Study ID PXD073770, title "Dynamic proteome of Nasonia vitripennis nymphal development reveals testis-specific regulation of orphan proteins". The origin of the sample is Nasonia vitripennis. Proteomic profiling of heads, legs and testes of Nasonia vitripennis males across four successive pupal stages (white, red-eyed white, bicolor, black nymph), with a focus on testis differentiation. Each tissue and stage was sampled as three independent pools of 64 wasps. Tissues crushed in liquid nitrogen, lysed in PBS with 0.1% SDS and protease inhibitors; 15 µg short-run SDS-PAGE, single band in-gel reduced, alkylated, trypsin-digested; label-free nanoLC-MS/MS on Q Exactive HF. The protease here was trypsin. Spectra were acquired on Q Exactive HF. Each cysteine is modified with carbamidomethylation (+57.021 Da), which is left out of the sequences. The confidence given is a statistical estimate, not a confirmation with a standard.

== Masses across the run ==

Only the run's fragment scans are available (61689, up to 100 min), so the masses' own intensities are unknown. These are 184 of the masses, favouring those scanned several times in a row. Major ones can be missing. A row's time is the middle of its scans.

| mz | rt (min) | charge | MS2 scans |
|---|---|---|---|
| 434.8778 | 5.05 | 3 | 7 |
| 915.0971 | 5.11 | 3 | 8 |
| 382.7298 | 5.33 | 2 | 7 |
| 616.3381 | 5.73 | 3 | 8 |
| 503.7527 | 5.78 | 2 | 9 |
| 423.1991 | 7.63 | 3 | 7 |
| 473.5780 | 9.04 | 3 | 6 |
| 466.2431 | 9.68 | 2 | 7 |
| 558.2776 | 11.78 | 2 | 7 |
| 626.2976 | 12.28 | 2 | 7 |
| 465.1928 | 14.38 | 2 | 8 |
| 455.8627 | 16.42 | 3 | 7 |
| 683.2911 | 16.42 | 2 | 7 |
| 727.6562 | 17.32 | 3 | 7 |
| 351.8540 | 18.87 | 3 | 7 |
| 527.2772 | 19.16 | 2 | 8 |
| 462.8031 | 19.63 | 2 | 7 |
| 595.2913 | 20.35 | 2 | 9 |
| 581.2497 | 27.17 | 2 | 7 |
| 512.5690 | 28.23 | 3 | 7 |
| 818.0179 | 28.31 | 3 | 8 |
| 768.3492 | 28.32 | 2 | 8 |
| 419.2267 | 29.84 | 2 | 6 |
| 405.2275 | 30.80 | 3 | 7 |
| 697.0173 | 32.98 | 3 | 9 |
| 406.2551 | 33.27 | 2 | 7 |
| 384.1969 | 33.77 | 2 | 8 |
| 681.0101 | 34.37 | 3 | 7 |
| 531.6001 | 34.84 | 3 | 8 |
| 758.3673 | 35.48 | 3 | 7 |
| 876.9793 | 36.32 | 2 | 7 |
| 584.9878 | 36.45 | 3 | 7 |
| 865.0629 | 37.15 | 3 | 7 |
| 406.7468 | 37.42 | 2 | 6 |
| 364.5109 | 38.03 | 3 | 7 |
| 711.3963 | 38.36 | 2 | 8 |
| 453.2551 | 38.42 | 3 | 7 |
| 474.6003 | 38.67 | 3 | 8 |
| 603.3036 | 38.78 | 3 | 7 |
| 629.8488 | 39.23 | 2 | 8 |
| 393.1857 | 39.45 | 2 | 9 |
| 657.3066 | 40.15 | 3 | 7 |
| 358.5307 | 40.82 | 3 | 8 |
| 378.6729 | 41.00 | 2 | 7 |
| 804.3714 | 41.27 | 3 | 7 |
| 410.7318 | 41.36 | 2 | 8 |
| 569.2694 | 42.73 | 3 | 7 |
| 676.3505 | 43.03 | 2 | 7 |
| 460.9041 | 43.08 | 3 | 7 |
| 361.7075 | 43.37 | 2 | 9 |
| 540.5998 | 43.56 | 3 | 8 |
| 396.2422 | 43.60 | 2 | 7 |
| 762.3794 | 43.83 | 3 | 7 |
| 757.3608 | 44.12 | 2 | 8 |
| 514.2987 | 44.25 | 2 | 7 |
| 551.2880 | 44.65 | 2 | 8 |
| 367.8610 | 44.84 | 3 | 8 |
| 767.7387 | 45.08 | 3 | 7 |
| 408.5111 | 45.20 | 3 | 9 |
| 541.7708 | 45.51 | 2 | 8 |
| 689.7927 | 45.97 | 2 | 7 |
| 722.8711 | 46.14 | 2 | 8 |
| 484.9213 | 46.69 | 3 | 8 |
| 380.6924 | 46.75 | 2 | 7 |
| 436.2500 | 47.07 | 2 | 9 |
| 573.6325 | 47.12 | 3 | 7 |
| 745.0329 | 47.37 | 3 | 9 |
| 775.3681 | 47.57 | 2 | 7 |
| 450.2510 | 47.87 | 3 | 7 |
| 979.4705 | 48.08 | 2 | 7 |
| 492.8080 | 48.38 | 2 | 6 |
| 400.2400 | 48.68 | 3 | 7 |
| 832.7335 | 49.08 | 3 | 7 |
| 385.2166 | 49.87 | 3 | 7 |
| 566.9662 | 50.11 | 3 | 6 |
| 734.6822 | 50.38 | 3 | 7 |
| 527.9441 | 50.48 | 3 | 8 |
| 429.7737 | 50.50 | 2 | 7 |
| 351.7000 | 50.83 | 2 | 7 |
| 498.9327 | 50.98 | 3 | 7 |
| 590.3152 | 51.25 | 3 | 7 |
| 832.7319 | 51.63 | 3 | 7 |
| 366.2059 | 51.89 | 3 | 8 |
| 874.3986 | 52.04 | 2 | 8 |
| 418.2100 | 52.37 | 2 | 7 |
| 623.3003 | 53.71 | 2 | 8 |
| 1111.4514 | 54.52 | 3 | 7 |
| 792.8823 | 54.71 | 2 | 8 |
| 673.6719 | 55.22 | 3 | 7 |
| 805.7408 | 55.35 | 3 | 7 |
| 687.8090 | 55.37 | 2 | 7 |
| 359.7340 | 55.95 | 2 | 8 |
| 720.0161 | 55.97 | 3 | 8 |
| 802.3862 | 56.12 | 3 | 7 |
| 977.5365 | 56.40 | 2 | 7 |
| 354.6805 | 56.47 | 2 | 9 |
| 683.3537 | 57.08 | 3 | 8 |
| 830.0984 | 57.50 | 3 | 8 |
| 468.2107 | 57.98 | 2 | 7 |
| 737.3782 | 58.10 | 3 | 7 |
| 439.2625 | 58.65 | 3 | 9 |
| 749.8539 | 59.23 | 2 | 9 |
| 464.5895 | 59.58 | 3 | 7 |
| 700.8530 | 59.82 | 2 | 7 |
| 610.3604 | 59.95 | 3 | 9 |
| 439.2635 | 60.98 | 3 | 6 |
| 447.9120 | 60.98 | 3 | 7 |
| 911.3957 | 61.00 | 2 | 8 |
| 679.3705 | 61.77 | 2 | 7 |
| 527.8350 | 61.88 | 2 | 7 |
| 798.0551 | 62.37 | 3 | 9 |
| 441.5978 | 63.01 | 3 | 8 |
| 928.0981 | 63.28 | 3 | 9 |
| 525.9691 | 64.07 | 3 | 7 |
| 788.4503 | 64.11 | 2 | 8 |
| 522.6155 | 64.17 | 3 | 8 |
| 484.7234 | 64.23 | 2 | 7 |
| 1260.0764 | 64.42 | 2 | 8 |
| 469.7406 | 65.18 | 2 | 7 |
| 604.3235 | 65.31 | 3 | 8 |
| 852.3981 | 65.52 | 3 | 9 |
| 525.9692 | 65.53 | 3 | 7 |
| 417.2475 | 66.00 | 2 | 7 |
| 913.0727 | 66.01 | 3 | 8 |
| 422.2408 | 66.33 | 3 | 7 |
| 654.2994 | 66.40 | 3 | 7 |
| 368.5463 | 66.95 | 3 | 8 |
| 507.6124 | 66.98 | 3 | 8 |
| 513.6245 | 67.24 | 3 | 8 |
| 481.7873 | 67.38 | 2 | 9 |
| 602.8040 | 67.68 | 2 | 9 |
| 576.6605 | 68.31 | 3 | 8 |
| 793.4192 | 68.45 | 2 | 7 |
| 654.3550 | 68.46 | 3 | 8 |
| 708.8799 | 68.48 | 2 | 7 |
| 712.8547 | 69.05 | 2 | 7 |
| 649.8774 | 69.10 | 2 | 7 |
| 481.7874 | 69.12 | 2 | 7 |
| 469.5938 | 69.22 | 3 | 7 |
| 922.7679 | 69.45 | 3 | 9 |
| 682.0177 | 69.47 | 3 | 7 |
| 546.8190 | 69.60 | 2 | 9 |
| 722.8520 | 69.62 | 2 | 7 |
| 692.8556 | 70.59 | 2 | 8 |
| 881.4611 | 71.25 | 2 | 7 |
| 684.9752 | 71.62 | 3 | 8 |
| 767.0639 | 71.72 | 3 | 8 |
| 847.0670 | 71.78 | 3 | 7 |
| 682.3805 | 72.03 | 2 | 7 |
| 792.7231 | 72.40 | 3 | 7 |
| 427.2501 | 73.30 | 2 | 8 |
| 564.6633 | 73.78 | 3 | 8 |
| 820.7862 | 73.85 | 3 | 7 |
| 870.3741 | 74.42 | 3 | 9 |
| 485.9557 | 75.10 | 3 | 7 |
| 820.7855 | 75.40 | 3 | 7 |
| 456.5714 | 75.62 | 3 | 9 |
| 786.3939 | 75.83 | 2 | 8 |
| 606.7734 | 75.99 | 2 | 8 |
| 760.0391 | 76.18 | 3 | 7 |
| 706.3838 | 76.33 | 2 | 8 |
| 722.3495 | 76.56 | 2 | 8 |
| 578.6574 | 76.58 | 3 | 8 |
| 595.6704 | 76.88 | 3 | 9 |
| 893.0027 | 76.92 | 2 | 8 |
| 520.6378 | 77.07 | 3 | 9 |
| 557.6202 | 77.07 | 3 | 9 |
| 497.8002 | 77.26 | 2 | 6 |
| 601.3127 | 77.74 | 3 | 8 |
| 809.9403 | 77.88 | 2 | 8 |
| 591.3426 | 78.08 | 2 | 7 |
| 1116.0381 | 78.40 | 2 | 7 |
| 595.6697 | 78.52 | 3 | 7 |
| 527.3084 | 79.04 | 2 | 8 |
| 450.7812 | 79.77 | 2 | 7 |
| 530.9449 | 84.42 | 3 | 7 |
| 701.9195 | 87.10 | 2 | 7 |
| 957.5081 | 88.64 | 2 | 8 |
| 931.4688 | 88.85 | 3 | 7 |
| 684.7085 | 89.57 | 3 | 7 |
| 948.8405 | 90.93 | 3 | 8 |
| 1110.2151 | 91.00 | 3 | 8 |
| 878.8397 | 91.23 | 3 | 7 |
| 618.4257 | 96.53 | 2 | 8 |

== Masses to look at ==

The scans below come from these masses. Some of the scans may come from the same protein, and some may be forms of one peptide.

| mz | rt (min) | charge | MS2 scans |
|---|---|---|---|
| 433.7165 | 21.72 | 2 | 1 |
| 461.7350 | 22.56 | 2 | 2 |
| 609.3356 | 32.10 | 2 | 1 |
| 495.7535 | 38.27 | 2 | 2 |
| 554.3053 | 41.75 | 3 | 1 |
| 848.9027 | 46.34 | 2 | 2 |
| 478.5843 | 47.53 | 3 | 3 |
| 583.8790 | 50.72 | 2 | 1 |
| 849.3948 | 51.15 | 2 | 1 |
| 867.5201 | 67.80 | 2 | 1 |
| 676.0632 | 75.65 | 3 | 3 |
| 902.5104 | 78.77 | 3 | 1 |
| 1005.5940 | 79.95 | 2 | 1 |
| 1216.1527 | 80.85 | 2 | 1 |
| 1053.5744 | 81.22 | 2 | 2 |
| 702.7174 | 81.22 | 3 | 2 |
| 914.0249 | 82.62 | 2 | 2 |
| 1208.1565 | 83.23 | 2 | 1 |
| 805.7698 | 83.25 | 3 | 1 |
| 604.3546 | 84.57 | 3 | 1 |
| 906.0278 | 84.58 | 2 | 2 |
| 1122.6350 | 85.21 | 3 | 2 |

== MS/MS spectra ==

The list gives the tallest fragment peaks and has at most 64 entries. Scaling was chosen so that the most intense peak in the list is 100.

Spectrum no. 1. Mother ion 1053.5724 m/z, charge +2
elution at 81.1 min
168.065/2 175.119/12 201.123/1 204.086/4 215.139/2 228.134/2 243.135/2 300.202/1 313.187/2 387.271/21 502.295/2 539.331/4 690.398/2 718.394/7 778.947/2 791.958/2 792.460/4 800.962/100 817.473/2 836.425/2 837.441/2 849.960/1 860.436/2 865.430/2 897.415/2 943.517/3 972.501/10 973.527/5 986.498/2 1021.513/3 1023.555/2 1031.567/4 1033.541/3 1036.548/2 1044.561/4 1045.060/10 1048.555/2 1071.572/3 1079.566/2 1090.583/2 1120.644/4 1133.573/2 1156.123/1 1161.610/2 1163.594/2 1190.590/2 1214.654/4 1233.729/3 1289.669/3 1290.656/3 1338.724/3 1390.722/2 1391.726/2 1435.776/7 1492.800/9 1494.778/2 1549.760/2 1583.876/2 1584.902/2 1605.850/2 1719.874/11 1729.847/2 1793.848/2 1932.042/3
Annotated peaks: 175.119 -> y1, 387.271 -> y3, 502.295 -> y4, 817.473 -> y7, 1120.644 -> y10, 1233.729 -> y11, 800.962 -> y14(2+), 228.134 -> b3, 986.498 -> b9, 1133.573 -> b10, 1190.590 -> b11, 1289.669 -> b12, 1390.722 -> b13, 1719.874 -> b16, 860.436 -> b16(2+), 1932.042 -> b18, 1583.876 -> y14-17, 791.958 -> y14-18(2+), 792.460 -> y14-17(2+), 849.960 -> y15-17(2+), 1044.561 -> precursor-18(2+), 1045.060 -> precursor-17(2+), 201.123 -> VT internal, 215.139 -> TL internal, 1391.726 -> b13 isotope
Assignment: AGVYDPNRIFGVTTLDIVR [0.99]

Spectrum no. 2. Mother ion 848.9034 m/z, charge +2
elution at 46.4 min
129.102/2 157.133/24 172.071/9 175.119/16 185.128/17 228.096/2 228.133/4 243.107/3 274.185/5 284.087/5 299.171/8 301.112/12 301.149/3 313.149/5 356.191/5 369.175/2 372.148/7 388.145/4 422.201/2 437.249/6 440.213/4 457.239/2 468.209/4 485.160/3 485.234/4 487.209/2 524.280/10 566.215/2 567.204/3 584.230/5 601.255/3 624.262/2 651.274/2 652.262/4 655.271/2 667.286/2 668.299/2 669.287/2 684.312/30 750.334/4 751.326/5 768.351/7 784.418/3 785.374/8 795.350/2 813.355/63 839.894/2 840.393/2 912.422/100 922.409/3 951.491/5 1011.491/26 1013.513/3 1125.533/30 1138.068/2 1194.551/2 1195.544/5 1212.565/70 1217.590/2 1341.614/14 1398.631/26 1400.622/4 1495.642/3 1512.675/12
Annotated peaks: 175.119 -> y1, 274.185 -> y2, 437.249 -> y3, 524.280 -> y4, 684.312 -> y5, 813.355 -> y6, 912.422 -> y7, 1011.491 -> y8, 1125.533 -> y9, 1212.565 -> y10, 1341.614 -> y11, 1398.631 -> y12, 1512.675 -> y13, 185.128 -> b2, 299.171 -> b3, 356.191 -> b4, 485.234 -> b5, 785.374 -> b8, 667.286 -> y5-17, 795.350 -> y6-18, 1194.551 -> y10-18, 1195.544 -> y10-17, 1495.642 -> y13-17, 468.209 -> b5-17, 668.299 -> b7-18, 669.287 -> b7-17, 768.351 -> b8-17, 157.133 -> a2, 457.239 -> a5, 839.894 -> precursor-18(2+), 840.393 -> precursor-17(2+), 172.071 -> NG internal, 228.133 -> LN internal, 301.112 -> NGE internal, 301.149 -> SNV internal, 388.145 -> NGES internal
Assignment: ALNGESNVVECSYVR [0.99]

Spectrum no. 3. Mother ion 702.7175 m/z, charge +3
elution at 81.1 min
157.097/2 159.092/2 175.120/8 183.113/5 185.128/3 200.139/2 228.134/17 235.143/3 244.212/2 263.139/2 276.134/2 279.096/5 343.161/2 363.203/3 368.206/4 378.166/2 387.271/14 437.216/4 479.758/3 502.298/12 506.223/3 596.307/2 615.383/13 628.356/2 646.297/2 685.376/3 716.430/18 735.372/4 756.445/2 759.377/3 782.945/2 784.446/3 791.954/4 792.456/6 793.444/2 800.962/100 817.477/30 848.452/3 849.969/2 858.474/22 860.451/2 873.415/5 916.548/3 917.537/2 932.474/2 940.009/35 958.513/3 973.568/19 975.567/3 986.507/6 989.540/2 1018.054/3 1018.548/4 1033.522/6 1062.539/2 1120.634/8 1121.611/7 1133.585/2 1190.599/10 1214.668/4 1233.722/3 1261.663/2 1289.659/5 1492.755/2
The same neutral mass as scan 1, in a different charge state and at about the same time. Shared peaks include that scan's b12, y1, y3, y4, y7, y10, y11 and y14(2+).
Annotated peaks: 175.120 -> y1, 387.271 -> y3, 502.298 -> y4, 615.383 -> y5, 716.430 -> y6, 817.477 -> y7, 916.548 -> y8, 973.568 -> y9, 1120.634 -> y10, 1233.722 -> y11, 800.962 -> y14(2+), 858.474 -> y15(2+), 940.009 -> y16(2+), 989.540 -> y17(2+), 1018.054 -> y18(2+), 228.134 -> b3, 506.223 -> b5, 873.415 -> b8, 437.216 -> b8(2+), 986.507 -> b9, 1133.585 -> b10, 1190.599 -> b11, 1289.659 -> b12, 791.954 -> y14-18(2+), 792.456 -> y14-17(2+), 849.969 -> y15-17(2+), 200.139 -> a3, 958.513 -> a9, 1261.663 -> a12, 157.097 -> GV internal, 235.143 -> VY-28 internal, 263.139 -> VY internal, 279.096 -> YD internal, 368.206 -> PNR internal, 378.166 -> VYD internal, 628.356 -> PNRIF internal, 685.376 -> PNRIFG internal, 1018.548 -> y18(2+) isotope
Assignment: AGVYDPNRIFGVTTLDIVR [0.99]

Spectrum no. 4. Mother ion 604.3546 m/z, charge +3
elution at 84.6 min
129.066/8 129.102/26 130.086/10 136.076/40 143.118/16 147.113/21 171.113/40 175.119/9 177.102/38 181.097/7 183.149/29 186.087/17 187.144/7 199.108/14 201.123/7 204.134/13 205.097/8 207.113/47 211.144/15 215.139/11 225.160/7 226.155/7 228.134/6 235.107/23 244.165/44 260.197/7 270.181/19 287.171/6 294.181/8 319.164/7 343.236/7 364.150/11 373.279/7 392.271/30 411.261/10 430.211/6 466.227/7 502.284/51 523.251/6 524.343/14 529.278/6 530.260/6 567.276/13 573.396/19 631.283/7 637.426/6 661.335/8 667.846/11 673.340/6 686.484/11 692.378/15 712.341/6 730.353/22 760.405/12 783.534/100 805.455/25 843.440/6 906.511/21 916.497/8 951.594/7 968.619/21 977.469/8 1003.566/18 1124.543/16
Annotated peaks: 147.113 -> y1, 260.197 -> y2, 373.279 -> y3, 187.144 -> y3(2+), 573.396 -> y5, 686.484 -> y6, 783.534 -> y7, 392.271 -> y7(2+), 968.619 -> y9, 171.113 -> b2, 270.181 -> b3, 529.278 -> b6, 673.340 -> b8, 730.353 -> b9, 843.440 -> b10, 129.102 -> y1-18, 130.086 -> y1-17, 951.594 -> y9-17, 712.341 -> b9-18, 143.118 -> a2, 228.134 -> GGI internal, 411.261 -> PLSL internal, 524.343 -> PLSLL internal, 637.426 -> PLSLLL internal
Assignment: VAVMGASGGIGQPLSLLLK [0.99]

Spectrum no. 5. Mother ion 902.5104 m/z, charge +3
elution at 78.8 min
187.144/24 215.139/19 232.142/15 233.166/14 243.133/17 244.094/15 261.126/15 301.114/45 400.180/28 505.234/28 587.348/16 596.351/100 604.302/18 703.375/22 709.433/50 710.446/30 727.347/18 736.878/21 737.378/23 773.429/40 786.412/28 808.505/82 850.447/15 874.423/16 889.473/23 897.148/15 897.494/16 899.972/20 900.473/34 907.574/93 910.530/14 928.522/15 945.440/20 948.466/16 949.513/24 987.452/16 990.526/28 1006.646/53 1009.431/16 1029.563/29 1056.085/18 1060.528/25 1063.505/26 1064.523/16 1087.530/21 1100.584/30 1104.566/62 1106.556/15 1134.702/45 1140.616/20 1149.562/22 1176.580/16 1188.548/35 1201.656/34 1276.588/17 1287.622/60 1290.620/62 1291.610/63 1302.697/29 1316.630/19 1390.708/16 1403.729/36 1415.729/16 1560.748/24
Annotated peaks: 596.351 -> y6, 709.433 -> y7, 808.505 -> y8, 907.574 -> y9, 1006.646 -> y10, 1134.702 -> y11, 1087.530 -> b10, 1287.622 -> b12, 1415.729 -> b13, 736.878 -> b14(2+), 786.412 -> b15(2+), 850.447 -> b16(2+), 899.972 -> b17(2+), 949.513 -> b18(2+), 990.526 -> b19-17(2+), 737.378 -> b14(2+) isotope, 900.473 -> b17(2+) isotope
Assignment: GFTGPDQLRDSLKGVQVVVIPAGVPR [0.90]

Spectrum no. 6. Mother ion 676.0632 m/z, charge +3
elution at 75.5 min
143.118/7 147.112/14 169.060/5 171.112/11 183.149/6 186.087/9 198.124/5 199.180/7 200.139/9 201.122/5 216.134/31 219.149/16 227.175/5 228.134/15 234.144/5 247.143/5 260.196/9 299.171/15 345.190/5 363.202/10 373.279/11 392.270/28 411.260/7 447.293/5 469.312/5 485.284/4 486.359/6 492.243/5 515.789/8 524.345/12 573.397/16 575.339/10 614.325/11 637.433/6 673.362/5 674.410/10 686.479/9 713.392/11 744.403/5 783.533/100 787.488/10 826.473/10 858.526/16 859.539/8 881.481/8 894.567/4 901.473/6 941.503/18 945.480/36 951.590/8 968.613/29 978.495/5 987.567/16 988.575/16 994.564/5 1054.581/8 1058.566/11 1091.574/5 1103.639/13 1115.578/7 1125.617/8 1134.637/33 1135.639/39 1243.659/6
Compared with scan 4, this peptide measures about 215.13 Da heavier. The peaks in common include that scan's y1, y2, y3, y5, y6, y7, y7(2+) and y9. Shifted by that mass: that scan's b6 to 744.403 (b8 here), b9 to 945.480 (b11 here), b10 to 1058.566 (b12 here).
Annotated peaks: 147.112 -> y1, 260.196 -> y2, 373.279 -> y3, 486.359 -> y4, 573.397 -> y5, 686.479 -> y6, 783.533 -> y7, 392.270 -> y7(2+), 968.613 -> y9, 200.139 -> b2, 469.312 -> b5, 673.362 -> b7, 744.403 -> b8, 945.480 -> b11, 1058.566 -> b12, 1115.578 -> b13, 894.567 -> y8-17, 447.293 -> y8-18(2+), 951.590 -> y9-17, 881.481 -> b11-64, 994.564 -> b12-64, 143.118 -> VA-28 internal, 171.112 -> VA internal, 186.087 -> GQ internal, 199.180 -> LL-28 internal, 201.122 -> LS internal, 227.175 -> LL internal, 228.134 -> GGI internal, 299.171 -> IGQ internal, 411.260 -> PLSL internal, 524.345 -> PLSLL internal
Assignment: AKVAVM(+15.99)GASGGIGQPLSLLLK [0.99]

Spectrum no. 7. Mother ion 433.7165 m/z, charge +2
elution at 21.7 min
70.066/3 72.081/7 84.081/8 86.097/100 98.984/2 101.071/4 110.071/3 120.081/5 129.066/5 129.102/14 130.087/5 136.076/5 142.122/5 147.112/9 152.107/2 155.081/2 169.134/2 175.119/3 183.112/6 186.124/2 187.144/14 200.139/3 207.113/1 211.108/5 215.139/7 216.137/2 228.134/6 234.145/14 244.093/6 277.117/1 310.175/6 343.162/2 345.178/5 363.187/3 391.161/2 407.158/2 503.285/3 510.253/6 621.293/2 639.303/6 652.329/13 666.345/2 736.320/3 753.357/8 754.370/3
Annotated peaks: 147.112 -> y1, 234.145 -> y2, 363.187 -> y3, 510.253 -> y4, 639.303 -> y5, 228.134 -> b2, 129.102 -> y1-18, 130.087 -> y1-17, 216.137 -> y2-18, 345.178 -> y3-18, 621.293 -> y5-18, 736.320 -> y6-17, 211.108 -> b2-17, 200.139 -> a2, 244.093 -> NE internal, 277.117 -> EF internal, 391.161 -> NEF internal, 84.081 -> imm. K-17, 86.097 -> imm. L/I, 120.081 -> imm. F
Assignment: LNEFESK [0.99]

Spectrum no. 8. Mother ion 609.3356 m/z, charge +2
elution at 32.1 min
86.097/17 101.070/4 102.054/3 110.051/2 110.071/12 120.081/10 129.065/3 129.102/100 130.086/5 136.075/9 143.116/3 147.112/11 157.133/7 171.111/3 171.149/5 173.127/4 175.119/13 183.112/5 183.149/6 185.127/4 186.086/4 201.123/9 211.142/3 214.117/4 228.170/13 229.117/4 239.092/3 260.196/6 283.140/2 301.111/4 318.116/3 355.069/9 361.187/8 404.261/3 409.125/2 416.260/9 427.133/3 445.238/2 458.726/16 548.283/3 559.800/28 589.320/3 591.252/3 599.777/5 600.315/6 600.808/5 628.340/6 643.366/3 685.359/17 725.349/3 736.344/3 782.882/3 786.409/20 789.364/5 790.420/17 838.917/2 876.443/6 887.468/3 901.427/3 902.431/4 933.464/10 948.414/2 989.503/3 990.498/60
Annotated peaks: 175.119 -> y1, 416.260 -> y3, 628.340 -> y5, 685.359 -> y6, 786.409 -> y7, 990.498 -> y9, 559.800 -> y10(2+), 228.170 -> b2, 458.726 -> y8-17(2+), 211.142 -> b2-17, 86.097 -> imm. L/I, 101.070 -> imm. Q, 120.081 -> imm. F
Assignment: VKGFTGPDQLR [0.99]

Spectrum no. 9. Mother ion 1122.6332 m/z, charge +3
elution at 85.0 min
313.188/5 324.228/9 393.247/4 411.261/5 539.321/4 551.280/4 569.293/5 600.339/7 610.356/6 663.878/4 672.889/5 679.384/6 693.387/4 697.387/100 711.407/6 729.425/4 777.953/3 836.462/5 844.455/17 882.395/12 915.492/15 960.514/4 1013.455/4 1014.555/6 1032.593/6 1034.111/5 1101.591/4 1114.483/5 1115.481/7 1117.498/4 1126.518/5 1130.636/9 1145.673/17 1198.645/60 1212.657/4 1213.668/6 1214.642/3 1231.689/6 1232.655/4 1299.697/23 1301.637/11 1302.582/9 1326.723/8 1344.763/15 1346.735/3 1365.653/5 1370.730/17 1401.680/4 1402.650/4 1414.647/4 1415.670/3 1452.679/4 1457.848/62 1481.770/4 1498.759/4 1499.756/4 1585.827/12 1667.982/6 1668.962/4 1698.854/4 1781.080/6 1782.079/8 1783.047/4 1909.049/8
Annotated peaks: 600.339 -> y5, 697.387 -> y6, 844.455 -> y7, 915.492 -> y8, 1014.555 -> y9, 1101.591 -> y10, 1198.645 -> y11, 1299.697 -> y12, 1370.730 -> y13, 1585.827 -> y15, 1909.049 -> y18, 313.188 -> b3, 960.514 -> b10, 1130.636 -> b12, 1231.689 -> b13, 1344.763 -> b14, 672.889 -> b14(2+), 1457.848 -> b15, 729.425 -> b15(2+), 777.953 -> b16(2+), 1667.982 -> b17, 1781.080 -> b18, 1034.111 -> b21(2+), 679.384 -> y6-18, 1481.770 -> y14-17, 1213.668 -> b13-18, 1214.642 -> b13-17, 663.878 -> b14-18(2+), 1326.723 -> b27-17(2+), 324.228 -> IIP internal, 411.261 -> PLIS internal, 539.321 -> PLISQ internal, 551.280 -> PPDQL internal, 610.356 -> PLISQA internal, 1782.079 -> b18 isotope
Assignment: VNVPVIGGHSGITIIPLISQATPSVAFPPDQLK [0.99]

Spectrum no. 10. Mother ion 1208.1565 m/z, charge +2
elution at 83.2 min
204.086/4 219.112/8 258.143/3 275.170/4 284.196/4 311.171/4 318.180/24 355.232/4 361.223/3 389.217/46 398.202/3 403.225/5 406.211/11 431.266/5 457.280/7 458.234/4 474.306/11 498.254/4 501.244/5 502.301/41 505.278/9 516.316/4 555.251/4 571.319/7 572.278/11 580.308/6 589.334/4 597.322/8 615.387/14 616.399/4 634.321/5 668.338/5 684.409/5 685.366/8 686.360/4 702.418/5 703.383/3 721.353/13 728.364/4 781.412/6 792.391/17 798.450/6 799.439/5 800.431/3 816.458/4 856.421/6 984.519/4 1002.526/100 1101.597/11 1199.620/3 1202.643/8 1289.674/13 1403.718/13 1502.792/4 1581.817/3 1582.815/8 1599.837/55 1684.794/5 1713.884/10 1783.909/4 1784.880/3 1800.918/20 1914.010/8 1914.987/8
Annotated peaks: 275.170 -> y2, 406.211 -> y3, 505.278 -> y4, 634.321 -> y5, 721.353 -> y6, 792.391 -> y7, 1002.526 -> y9, 1101.597 -> y10, 1202.643 -> y11, 1289.674 -> y12, 1403.718 -> y13, 1502.792 -> y14, 1599.837 -> y15, 1713.884 -> y16, 1800.918 -> y17, 1914.010 -> y18, 219.112 -> b2, 318.180 -> b3, 389.217 -> b4, 502.301 -> b5, 615.387 -> b6, 702.418 -> b7, 816.458 -> b8, 258.143 -> y2-17, 984.519 -> y9-18, 1581.817 -> y15-18, 1582.815 -> y15-17, 684.409 -> b7-18, 798.450 -> b8-18, 799.439 -> b8-17, 361.223 -> a4, 474.306 -> a5, 284.196 -> VAI internal, 311.171 -> NPV internal, 398.202 -> SNPV internal, 431.266 -> FVAI internal, 498.254 -> PIASE internal, 597.322 -> PIASEV internal
Assignment: AFVAIISNPVNSTVPIASEVMQK [0.99]

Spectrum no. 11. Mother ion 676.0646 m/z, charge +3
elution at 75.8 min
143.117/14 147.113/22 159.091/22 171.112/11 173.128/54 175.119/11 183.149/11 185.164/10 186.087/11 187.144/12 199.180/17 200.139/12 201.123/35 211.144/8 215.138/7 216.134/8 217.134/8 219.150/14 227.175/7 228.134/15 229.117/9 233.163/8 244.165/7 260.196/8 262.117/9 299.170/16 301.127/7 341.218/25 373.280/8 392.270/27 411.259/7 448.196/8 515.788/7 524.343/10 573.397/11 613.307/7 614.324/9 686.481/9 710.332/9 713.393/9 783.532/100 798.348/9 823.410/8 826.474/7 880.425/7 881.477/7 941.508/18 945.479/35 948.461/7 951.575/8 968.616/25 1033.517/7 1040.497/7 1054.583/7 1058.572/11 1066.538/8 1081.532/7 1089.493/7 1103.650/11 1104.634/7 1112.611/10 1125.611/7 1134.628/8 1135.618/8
The same precursor as scan 6 and at about the same time. Shared peaks include that scan's y1, y2, y3, y5, y6, y7, y7(2+) and y9.
Annotated peaks: 147.113 -> y1, 260.196 -> y2, 373.280 -> y3, 187.144 -> y3(2+), 573.397 -> y5, 686.481 -> y6, 783.532 -> y7, 392.270 -> y7(2+), 968.616 -> y9, 200.139 -> b2, 945.479 -> b11, 1058.572 -> b12, 881.477 -> b11-64, 228.134 -> GGI internal, 299.170 -> IGQ internal, 411.259 -> PLSL internal, 524.343 -> PLSLL internal
Assignment: AKVAVM(+15.99)GASGGIGQPLSLLLK [0.90]

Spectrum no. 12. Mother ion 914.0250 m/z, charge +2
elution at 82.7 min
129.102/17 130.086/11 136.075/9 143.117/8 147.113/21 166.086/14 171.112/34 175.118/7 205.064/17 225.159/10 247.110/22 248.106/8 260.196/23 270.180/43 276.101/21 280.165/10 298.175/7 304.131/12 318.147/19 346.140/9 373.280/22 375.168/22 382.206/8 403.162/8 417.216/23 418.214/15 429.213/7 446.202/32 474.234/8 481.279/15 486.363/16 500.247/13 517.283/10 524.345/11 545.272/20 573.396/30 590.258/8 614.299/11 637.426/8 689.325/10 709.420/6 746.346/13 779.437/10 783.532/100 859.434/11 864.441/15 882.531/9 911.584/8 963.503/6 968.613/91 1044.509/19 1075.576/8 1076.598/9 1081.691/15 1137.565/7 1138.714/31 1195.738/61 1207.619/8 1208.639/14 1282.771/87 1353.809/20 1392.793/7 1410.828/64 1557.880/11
Compared with scan 4, the neutral mass is about 15.99 Da heavier. The peaks in common include scan 4's b2, b3, y1, y2, y3, y5, y7 and y9. Shifted by that mass: scan 4's b6 to 545.272, b8 to 689.325, b9 to 746.346, b10 to 859.434.
Annotated peaks: 147.113 -> y1, 260.196 -> y2, 373.280 -> y3, 486.363 -> y4, 573.396 -> y5, 783.532 -> y7, 911.584 -> y8, 968.613 -> y9, 1081.691 -> y10, 1138.714 -> y11, 1195.738 -> y12, 1282.771 -> y13, 1353.809 -> y14, 1410.828 -> y15, 1557.880 -> y16, 779.437 -> y16(2+), 171.112 -> b2, 270.180 -> b3, 417.216 -> b4, 474.234 -> b5, 545.272 -> b6, 689.325 -> b8, 746.346 -> b9, 859.434 -> b10, 1044.509 -> b12, 129.102 -> y1-18, 130.086 -> y1-17, 481.279 -> b6-64, 614.299 -> b7-18, 143.117 -> a2, 517.283 -> a6, 205.064 -> M(+15.99)G internal, 247.110 -> VM(+15.99) internal, 276.101 -> M(+15.99)GA internal, 280.165 -> PLS-18 internal, 298.175 -> PLS internal, 304.131 -> VM(+15.99)G internal, 318.147 -> AVM(+15.99) internal, 375.168 -> AVM(+15.99)G internal, 524.345 -> PLSLL internal, 637.426 -> PLSLLL internal
Assignment: VAVM(+15.99)GASGGIGQPLSLLLK [0.99]

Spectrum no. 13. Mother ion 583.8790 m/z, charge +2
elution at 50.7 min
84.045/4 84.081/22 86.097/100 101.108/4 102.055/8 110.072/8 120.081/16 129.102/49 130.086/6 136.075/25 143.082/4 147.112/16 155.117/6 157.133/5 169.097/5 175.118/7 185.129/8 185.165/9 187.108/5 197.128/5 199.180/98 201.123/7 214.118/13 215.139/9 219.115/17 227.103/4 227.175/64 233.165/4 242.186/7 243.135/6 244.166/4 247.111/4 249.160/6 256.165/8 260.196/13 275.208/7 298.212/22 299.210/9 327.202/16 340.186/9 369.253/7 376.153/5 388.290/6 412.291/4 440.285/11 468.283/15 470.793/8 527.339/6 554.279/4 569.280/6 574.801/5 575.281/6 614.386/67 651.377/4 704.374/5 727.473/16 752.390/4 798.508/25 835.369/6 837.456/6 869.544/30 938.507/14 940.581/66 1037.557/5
Annotated peaks: 147.112 -> y1, 275.208 -> y2, 388.290 -> y3, 614.386 -> y5, 727.473 -> y6, 798.508 -> y7, 869.544 -> y8, 940.581 -> y9, 470.793 -> y9(2+), 527.339 -> y10(2+), 227.175 -> b2, 298.212 -> b3, 369.253 -> b4, 440.285 -> b5, 129.102 -> y1-18, 130.086 -> y1-17, 199.180 -> a2, 412.291 -> a5, 143.082 -> AA internal, 157.133 -> LA-28 internal, 185.129 -> LA internal, 214.118 -> AAA internal, 215.139 -> EL-28 internal, 227.103 -> PE internal, 242.186 -> LK internal, 243.135 -> EL internal, 256.165 -> LAA internal, 327.202 -> LAAA internal, 340.186 -> IPE internal, 468.283 -> PELK internal, 84.045 -> imm. E-18, 84.081 -> imm. K-17, 86.097 -> imm. L/I, 101.108 -> imm. K, 102.055 -> imm. E
Assignment: LLAAAIPELKK [0.99]

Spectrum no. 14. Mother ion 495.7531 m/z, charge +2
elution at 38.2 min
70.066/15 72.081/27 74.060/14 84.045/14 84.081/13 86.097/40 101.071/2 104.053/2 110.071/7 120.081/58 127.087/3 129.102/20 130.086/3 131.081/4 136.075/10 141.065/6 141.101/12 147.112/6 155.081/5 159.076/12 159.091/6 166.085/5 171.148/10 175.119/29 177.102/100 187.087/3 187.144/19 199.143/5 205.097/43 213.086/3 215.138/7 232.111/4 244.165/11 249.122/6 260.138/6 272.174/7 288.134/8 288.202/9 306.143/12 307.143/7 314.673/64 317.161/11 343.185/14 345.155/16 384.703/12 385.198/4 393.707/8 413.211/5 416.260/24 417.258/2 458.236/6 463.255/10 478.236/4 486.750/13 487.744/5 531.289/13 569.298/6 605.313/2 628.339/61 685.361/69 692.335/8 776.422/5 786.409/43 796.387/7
Compared with scan 8, this peptide measures about 227.16 Da lighter. Recurring here: that scan's y1, y3, y5, y6 and y7.
Annotated peaks: 175.119 -> y1, 288.202 -> y2, 416.260 -> y3, 531.289 -> y4, 628.339 -> y5, 314.673 -> y5(2+), 685.361 -> y6, 343.185 -> y6(2+), 786.409 -> y7, 393.707 -> y7(2+), 205.097 -> b2, 306.143 -> b3, 384.703 -> y7-18(2+), 385.198 -> y7-17(2+), 458.236 -> y8-18(2+), 187.087 -> b2-18, 288.134 -> b3-18, 345.155 -> b4-18, 177.102 -> a2, 486.750 -> precursor-18(2+), 127.087 -> GP-28 internal, 131.081 -> TG-28 internal, 141.065 -> TG-18 internal, 155.081 -> GP internal, 159.076 -> TG internal, 213.086 -> PD internal, 249.122 -> FT internal, 70.066 -> imm. P, 74.060 -> imm. T, 84.045 -> imm. Q-17, 86.097 -> imm. L/I, 101.071 -> imm. Q, 120.081 -> imm. F
Assignment: GFTGPDQLR [0.99]

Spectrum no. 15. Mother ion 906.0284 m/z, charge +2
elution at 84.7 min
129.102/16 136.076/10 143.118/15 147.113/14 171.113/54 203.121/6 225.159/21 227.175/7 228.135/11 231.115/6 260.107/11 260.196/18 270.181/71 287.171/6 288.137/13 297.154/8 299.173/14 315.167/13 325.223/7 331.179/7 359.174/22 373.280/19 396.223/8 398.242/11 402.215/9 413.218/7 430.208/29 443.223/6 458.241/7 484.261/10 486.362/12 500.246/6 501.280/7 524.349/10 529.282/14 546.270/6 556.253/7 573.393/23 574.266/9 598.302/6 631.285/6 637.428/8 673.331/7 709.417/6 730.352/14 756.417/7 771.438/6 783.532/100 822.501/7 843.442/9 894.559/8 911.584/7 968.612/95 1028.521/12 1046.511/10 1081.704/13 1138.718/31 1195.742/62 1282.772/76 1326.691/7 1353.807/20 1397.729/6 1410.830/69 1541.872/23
Same neutral mass as scan 4, in a different charge state and at about the same time. Shared peaks include that scan's b9, b10, y1, y2, y3, y5, y7 and y9.
Annotated peaks: 147.113 -> y1, 260.196 -> y2, 373.280 -> y3, 486.362 -> y4, 573.393 -> y5, 783.532 -> y7, 911.584 -> y8, 968.612 -> y9, 1081.704 -> y10, 1138.718 -> y11, 1195.742 -> y12, 1282.772 -> y13, 1353.807 -> y14, 1410.830 -> y15, 1541.872 -> y16, 771.438 -> y16(2+), 171.113 -> b2, 270.181 -> b3, 458.241 -> b5, 529.282 -> b6, 673.331 -> b8, 730.352 -> b9, 843.442 -> b10, 1028.521 -> b12, 129.102 -> y1-18, 894.559 -> y8-17, 598.302 -> b7-18, 143.118 -> a2, 203.121 -> VM-28 internal, 227.175 -> LL internal, 228.135 -> GGI internal, 231.115 -> VM internal, 260.107 -> MGA internal, 288.137 -> VMG internal, 299.173 -> IGQ internal, 315.167 -> SGGI internal, 359.174 -> AVMG internal, 396.223 -> IGQP internal, 637.428 -> PLSLLL internal
Assignment: VAVMGASGGIGQPLSLLLK [0.99]

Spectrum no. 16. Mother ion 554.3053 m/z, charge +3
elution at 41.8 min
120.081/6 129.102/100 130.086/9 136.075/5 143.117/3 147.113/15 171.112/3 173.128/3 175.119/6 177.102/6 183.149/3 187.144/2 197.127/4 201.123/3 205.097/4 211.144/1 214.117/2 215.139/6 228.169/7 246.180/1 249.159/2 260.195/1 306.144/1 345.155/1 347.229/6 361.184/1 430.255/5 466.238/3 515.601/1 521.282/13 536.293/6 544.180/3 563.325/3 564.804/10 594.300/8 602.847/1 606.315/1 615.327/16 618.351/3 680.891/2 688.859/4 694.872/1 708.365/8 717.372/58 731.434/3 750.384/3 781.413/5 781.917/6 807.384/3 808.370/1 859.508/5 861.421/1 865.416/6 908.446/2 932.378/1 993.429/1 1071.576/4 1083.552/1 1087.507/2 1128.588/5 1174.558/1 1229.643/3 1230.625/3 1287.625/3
Compared with scan 8, the neutral mass is about 443.24 Da heavier. The peaks in common include scan 8's b2. Moved by the same mass: that scan's y1 to 618.351 (y5 here), y3 to 859.508 (y7 here), y5 to 1071.576 (y9 here), y6 to 1128.588 (y10 here), y7 to 1229.643 (y11 here).
Annotated peaks: 147.113 -> y1, 260.195 -> y2, 347.229 -> y3, 618.351 -> y5, 731.434 -> y6, 859.508 -> y7, 430.255 -> y7(2+), 1071.576 -> y9, 536.293 -> y9(2+), 1128.588 -> y10, 564.804 -> y10(2+), 1229.643 -> y11, 615.327 -> y11(2+), 688.859 -> y12(2+), 717.372 -> y13(2+), 781.413 -> y14(2+), 521.282 -> y14(3+), 228.169 -> b2, 129.102 -> y1-18, 130.086 -> y1-17, 606.315 -> y11-18(2+), 708.365 -> y13-18(2+), 211.144 -> b2-17, 173.128 -> SL-28 internal, 177.102 -> GF-28 internal, 201.123 -> SL internal, 205.097 -> GF internal, 306.144 -> GFT internal, 120.081 -> imm. F, 781.917 -> y14(2+) isotope
Assignment: VKGFTGPDQLRDSLK [0.99]

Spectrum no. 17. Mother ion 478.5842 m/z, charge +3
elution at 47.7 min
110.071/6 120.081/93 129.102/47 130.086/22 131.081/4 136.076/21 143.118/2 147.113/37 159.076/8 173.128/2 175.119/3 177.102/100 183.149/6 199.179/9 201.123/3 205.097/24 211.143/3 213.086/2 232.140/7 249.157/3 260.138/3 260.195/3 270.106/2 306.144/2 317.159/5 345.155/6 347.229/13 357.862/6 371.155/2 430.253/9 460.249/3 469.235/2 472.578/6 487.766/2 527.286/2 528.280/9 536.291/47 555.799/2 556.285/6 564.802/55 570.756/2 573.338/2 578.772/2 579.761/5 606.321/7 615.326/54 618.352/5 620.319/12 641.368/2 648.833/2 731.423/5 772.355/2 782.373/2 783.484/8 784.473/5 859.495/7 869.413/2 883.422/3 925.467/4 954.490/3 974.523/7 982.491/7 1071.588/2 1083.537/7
Against scan 16, this peptide measures about 227.16 Da lighter. Recurring here: that scan's y2, y3, y5, y7, y7(2+), y9(2+), y10(2+) and y11(2+).
Annotated peaks: 147.113 -> y1, 260.195 -> y2, 347.229 -> y3, 618.352 -> y5, 859.495 -> y7, 430.253 -> y7(2+), 974.523 -> y8, 487.766 -> y8(2+), 536.291 -> y9(2+), 564.802 -> y10(2+), 615.326 -> y11(2+), 205.097 -> b2, 306.144 -> b3, 129.102 -> y1-18, 130.086 -> y1-17, 527.286 -> y9-18(2+), 555.799 -> y10-18(2+), 556.285 -> y10-17(2+), 606.321 -> y11-18(2+), 345.155 -> b4-18, 578.772 -> b11-18(2+), 177.102 -> a2, 472.578 -> precursor-18(3+), 131.081 -> TG-28 internal, 159.076 -> TG internal, 173.128 -> SL-28 internal, 201.123 -> SL internal, 213.086 -> PD internal, 270.106 -> GPD internal, 371.155 -> TGPD internal, 120.081 -> imm. F
Assignment: GFTGPDQLRDSLK [0.99]

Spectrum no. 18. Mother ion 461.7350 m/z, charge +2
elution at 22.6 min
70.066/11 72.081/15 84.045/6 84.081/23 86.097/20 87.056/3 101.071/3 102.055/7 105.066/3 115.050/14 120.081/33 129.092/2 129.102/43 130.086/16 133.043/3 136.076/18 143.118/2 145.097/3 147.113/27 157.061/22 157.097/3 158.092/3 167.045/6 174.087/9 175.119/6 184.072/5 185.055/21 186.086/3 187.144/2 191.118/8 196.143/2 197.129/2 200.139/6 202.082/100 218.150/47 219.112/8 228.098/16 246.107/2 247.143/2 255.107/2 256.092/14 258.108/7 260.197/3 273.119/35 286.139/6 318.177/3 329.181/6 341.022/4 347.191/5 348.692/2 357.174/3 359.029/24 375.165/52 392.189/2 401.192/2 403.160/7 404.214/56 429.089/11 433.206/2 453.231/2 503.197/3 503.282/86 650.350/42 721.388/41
Annotated peaks: 147.113 -> y1, 218.150 -> y2, 347.191 -> y3, 404.214 -> y4, 503.282 -> y5, 650.350 -> y6, 721.388 -> y7, 202.082 -> b2, 273.119 -> b3, 129.102 -> y1-18, 130.086 -> y1-17, 200.139 -> y2-18, 329.181 -> y3-18, 184.072 -> b2-18, 185.055 -> b2-17, 255.107 -> b3-18, 256.092 -> b3-17, 403.160 -> b4-17, 174.087 -> a2, 157.097 -> VG internal, 158.092 -> NA-28 internal, 186.086 -> NA internal, 191.118 -> AF-28 internal, 219.112 -> AF internal, 247.143 -> FV internal, 258.108 -> GEA internal, 286.139 -> VGE internal, 357.174 -> VGEA internal, 433.206 -> FVGE internal, 72.081 -> imm. V, 84.045 -> imm. E-18, 84.081 -> imm. K-17, 87.056 -> imm. N, 102.055 -> imm. E, 120.081 -> imm. F
Assignment: SNAFVGEAK [0.99]

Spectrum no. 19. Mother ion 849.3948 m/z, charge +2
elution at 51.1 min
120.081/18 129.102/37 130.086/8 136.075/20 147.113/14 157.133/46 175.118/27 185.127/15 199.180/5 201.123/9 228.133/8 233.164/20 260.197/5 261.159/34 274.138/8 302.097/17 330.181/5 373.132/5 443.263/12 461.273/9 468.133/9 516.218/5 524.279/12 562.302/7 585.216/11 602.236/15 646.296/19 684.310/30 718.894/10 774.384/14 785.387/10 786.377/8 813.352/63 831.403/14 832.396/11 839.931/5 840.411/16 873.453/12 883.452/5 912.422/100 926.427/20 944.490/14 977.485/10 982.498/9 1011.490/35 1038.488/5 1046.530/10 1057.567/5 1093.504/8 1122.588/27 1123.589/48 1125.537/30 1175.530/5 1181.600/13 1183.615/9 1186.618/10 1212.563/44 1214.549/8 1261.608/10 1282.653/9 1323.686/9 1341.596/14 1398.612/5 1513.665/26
Compared with scan 2, the neutral mass is about 0.98 Da heavier. Shared peaks include scan 2's y4, y5, y6, y7, y8, y9, y10 and y11. Moved by the same mass: that scan's y13 to 1513.665.
Annotated peaks: 175.118 -> y1, 524.279 -> y4, 684.310 -> y5, 813.352 -> y6, 912.422 -> y7, 1011.490 -> y8, 1125.537 -> y9, 1212.563 -> y10, 1341.596 -> y11, 1513.665 -> y13, 185.127 -> b2, 157.133 -> a2, 302.097 -> N(+0.98)GE internal, 136.075 -> imm. Y
Assignment: ALN(+0.98)GESNVVECSYVR [0.98]

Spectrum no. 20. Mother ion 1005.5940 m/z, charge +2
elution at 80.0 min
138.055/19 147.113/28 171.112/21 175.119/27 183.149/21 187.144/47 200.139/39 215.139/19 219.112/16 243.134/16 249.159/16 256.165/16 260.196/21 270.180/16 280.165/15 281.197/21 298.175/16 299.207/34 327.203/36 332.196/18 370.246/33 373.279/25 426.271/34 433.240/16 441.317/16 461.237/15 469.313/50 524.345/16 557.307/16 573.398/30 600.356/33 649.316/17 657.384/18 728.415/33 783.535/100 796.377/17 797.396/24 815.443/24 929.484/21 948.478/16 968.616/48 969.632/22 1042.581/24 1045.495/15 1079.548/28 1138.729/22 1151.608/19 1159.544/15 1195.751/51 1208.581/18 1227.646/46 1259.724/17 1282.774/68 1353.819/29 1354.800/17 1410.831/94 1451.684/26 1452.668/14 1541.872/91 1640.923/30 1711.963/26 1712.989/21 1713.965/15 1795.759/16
Compared with scan 6, this peptide measures about 15.99 Da lighter. Recurring here: that scan's b2, b5, y1, y2, y3, y5, y7 and y9. Shifted by that mass: scan 6's b7 to 657.384, b8 to 728.415, b11 to 929.484, b12 to 1042.581.
Annotated peaks: 147.113 -> y1, 260.196 -> y2, 373.279 -> y3, 573.398 -> y5, 783.535 -> y7, 968.616 -> y9, 1138.729 -> y11, 1195.751 -> y12, 1282.774 -> y13, 1353.819 -> y14, 1410.831 -> y15, 1541.872 -> y16, 1640.923 -> y17, 1711.963 -> y18, 200.139 -> b2, 299.207 -> b3, 370.246 -> b4, 469.313 -> b5, 600.356 -> b6, 657.384 -> b7, 728.415 -> b8, 815.443 -> b9, 929.484 -> b11, 1042.581 -> b12, 1227.646 -> b14, 281.197 -> b3-18, 441.317 -> a5, 171.112 -> VA internal, 270.180 -> VAV internal, 280.165 -> PLS-18 internal, 298.175 -> PLS internal, 524.345 -> PLSLL internal
Assignment: AKVAVMGASGGIGQPLSLLLK [0.99]

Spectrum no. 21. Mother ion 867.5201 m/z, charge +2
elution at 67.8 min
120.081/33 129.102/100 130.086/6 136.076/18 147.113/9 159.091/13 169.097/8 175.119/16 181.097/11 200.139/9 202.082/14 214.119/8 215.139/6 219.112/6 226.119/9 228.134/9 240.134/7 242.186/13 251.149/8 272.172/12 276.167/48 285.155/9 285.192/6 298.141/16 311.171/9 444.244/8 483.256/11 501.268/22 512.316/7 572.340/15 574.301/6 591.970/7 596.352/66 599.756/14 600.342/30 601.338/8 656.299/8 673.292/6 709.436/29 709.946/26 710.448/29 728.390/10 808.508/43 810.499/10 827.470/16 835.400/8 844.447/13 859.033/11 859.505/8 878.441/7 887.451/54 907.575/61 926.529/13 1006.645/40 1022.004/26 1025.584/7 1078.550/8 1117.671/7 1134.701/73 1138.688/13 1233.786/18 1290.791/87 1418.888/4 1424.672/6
Against scan 5, the neutral mass is about 971.48 Da lighter. The peaks in common include scan 5's y6, y7, y8, y9, y10 and y11. Shifted by that mass: that scan's b13 to 444.244 (b4 here).
Annotated peaks: 175.119 -> y1, 272.172 -> y2, 596.352 -> y6, 709.436 -> y7, 808.508 -> y8, 907.575 -> y9, 1006.645 -> y10, 1134.701 -> y11, 1290.791 -> y13, 1418.888 -> y14, 709.946 -> y14(2+), 444.244 -> b4, 501.268 -> b5, 600.342 -> b6, 728.390 -> b7, 827.470 -> b8, 926.529 -> b9, 1138.688 -> b11, 1117.671 -> y11-17, 298.141 -> b3-18, 483.256 -> b5-18, 572.340 -> a6, 169.097 -> PA internal, 200.139 -> VQ-28 internal, 226.119 -> PAG internal, 228.134 -> VQ internal, 242.186 -> LK internal, 285.155 -> GVQ internal, 285.192 -> KGV internal, 710.448 -> y14(2+) isotope
Assignment: DSLKGVQVVVIPAGVPR [0.99]

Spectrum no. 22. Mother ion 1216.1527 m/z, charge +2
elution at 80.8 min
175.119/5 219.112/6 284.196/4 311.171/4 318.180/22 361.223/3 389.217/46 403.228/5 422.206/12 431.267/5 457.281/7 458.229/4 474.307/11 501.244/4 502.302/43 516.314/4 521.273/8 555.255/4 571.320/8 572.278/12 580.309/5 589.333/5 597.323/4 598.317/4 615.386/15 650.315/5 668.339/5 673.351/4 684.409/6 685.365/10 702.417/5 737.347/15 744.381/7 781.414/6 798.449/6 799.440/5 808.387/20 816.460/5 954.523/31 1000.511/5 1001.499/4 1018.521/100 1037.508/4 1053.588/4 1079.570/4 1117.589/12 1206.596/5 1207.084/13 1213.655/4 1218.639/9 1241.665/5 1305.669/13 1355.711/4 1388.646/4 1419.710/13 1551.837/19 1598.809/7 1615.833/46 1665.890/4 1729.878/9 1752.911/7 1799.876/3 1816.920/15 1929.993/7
Against scan 10, this peptide measures about 15.99 Da heavier. Recurring here: that scan's b2, b3, b4, b5, b6, b7 and b8. Shifted by that mass: that scan's y3 to 422.206, y4 to 521.273, y5 to 650.315, y6 to 737.347, y7 to 808.387.
Annotated peaks: 422.206 -> y3, 521.273 -> y4, 650.315 -> y5, 737.347 -> y6, 808.387 -> y7, 1018.521 -> y9, 1117.589 -> y10, 1218.639 -> y11, 1305.669 -> y12, 1419.710 -> y13, 1615.833 -> y15, 1729.878 -> y16, 1816.920 -> y17, 1929.993 -> y18, 219.112 -> b2, 318.180 -> b3, 389.217 -> b4, 502.302 -> b5, 615.386 -> b6, 702.417 -> b7, 816.460 -> b8, 1213.655 -> b12, 673.351 -> y6-64, 954.523 -> y9-64, 1000.511 -> y9-18, 1001.499 -> y9-17, 1053.588 -> y10-64, 1241.665 -> y12-64, 1355.711 -> y13-64, 1551.837 -> y15-64, 1598.809 -> y15-17, 1752.911 -> y17-64, 1799.876 -> y17-17, 684.409 -> b7-18, 798.449 -> b8-18, 799.440 -> b8-17, 361.223 -> a4, 474.307 -> a5, 284.196 -> VAI internal, 311.171 -> NPV internal, 431.267 -> FVAI internal, 597.323 -> PIASEV internal, 598.317 -> PVNSTV internal
Assignment: AFVAIISNPVNSTVPIASEVM(+15.99)QK [0.99]

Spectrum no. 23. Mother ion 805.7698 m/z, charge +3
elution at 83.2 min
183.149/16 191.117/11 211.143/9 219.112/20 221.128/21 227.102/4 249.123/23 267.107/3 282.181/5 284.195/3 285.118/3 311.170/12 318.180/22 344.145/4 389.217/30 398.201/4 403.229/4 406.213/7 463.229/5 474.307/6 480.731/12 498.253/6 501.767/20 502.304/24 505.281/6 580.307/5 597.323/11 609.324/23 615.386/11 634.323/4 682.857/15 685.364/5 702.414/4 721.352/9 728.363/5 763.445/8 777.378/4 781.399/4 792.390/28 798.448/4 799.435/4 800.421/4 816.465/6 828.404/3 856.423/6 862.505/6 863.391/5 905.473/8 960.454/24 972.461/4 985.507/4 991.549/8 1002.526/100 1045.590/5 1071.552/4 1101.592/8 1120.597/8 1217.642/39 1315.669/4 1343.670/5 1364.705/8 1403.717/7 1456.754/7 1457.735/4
The same neutral mass as scan 10, at another charge and at about the same time. The peaks in common include scan 10's y3, y4, y5, y6, y7, y9, y10 and y13.
Annotated peaks: 406.213 -> y3, 505.281 -> y4, 634.323 -> y5, 721.352 -> y6, 792.390 -> y7, 905.473 -> y8, 1002.526 -> y9, 501.767 -> y9(2+), 1101.592 -> y10, 1403.717 -> y13, 800.421 -> y15(2+), 219.112 -> b2, 318.180 -> b3, 389.217 -> b4, 502.304 -> b5, 615.386 -> b6, 702.414 -> b7, 816.465 -> b8, 985.507 -> y9-17, 798.448 -> b8-18, 799.435 -> b8-17, 191.117 -> a2, 474.307 -> a5, 183.149 -> PI-28 internal, 211.143 -> PI internal, 282.181 -> PIA internal, 284.195 -> VAI internal, 311.170 -> NPV internal, 398.201 -> SNPV internal, 498.253 -> PIASE internal, 597.323 -> PIASEV internal
Assignment: AFVAIISNPVNSTVPIASEVMQK [0.99]

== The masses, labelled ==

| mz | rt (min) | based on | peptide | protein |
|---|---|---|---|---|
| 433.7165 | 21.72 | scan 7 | LNEFESK | Malate dehydrogenase (A0A7M7Q803) |
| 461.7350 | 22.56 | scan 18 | SNAFVGEAK | Malate dehydrogenase (A0A7M7Q803) |
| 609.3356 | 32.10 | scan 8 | VKGFTGPDQLR | Malate dehydrogenase (A0A7M7Q803) |
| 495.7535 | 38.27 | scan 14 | GFTGPDQLR | Malate dehydrogenase (A0A7M7Q803) |
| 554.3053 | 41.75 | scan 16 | VKGFTGPDQLRDSLK | Malate dehydrogenase (A0A7M7Q803) |
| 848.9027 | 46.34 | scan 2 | ALNGESNVVECSYVR | Malate dehydrogenase (A0A7M7Q803) |
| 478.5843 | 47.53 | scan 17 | GFTGPDQLRDSLK | Malate dehydrogenase (A0A7M7Q803) |
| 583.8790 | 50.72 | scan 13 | LLAAAIPELKK | Malate dehydrogenase (A0A7M7Q803) |
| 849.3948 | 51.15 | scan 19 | ALN(+0.98)GESNVVECSYVR | Malate dehydrogenase (A0A7M7Q803) |
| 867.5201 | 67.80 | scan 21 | DSLKGVQVVVIPAGVPR | Malate dehydrogenase (A0A7M7Q803) |
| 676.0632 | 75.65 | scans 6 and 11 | AKVAVM(+15.99)GASGGIGQPLSLLLK | Malate dehydrogenase (A0A7M7Q803) |
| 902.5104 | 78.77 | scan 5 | GFTGPDQLRDSLKGVQVVVIPAGVPR | Malate dehydrogenase (A0A7M7Q803) |
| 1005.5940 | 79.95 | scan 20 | AKVAVMGASGGIGQPLSLLLK | Malate dehydrogenase (A0A7M7Q803) |
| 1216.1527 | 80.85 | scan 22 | AFVAIISNPVNSTVPIASEVM(+15.99)QK | Malate dehydrogenase (A0A7M7Q803) |
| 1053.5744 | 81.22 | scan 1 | AGVYDPNRIFGVTTLDIVR | Malate dehydrogenase (A0A7M7Q803) |
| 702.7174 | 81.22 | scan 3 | AGVYDPNRIFGVTTLDIVR | Malate dehydrogenase (A0A7M7Q803) |
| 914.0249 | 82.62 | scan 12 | VAVM(+15.99)GASGGIGQPLSLLLK | Malate dehydrogenase (A0A7M7Q803) |
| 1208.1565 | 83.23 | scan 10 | AFVAIISNPVNSTVPIASEVMQK | Malate dehydrogenase (A0A7M7Q803) |
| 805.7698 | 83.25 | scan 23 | AFVAIISNPVNSTVPIASEVMQK | Malate dehydrogenase (A0A7M7Q803) |
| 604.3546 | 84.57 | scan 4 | VAVMGASGGIGQPLSLLLK | Malate dehydrogenase (A0A7M7Q803) |
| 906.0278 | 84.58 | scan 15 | VAVMGASGGIGQPLSLLLK | Malate dehydrogenase (A0A7M7Q803) |
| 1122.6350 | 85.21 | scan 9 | VNVPVIGGHSGITIIPLISQATPSVAFPPDQLK | Malate dehydrogenase (A0A7M7Q803) |

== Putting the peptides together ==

- Scans 1, 2, 3, 4, 5, 6, 7, 8, 9, 10, 11, 12, 13, 14, 15, 16, 17, 18, 19, 20, 21, 22 and 23: 15 peptides of Malate dehydrogenase (A0A7M7Q803). These scans cover residues 28-48, 80-107, 138-188, 195-227, 268-282 and 311-328 of its 341 residues.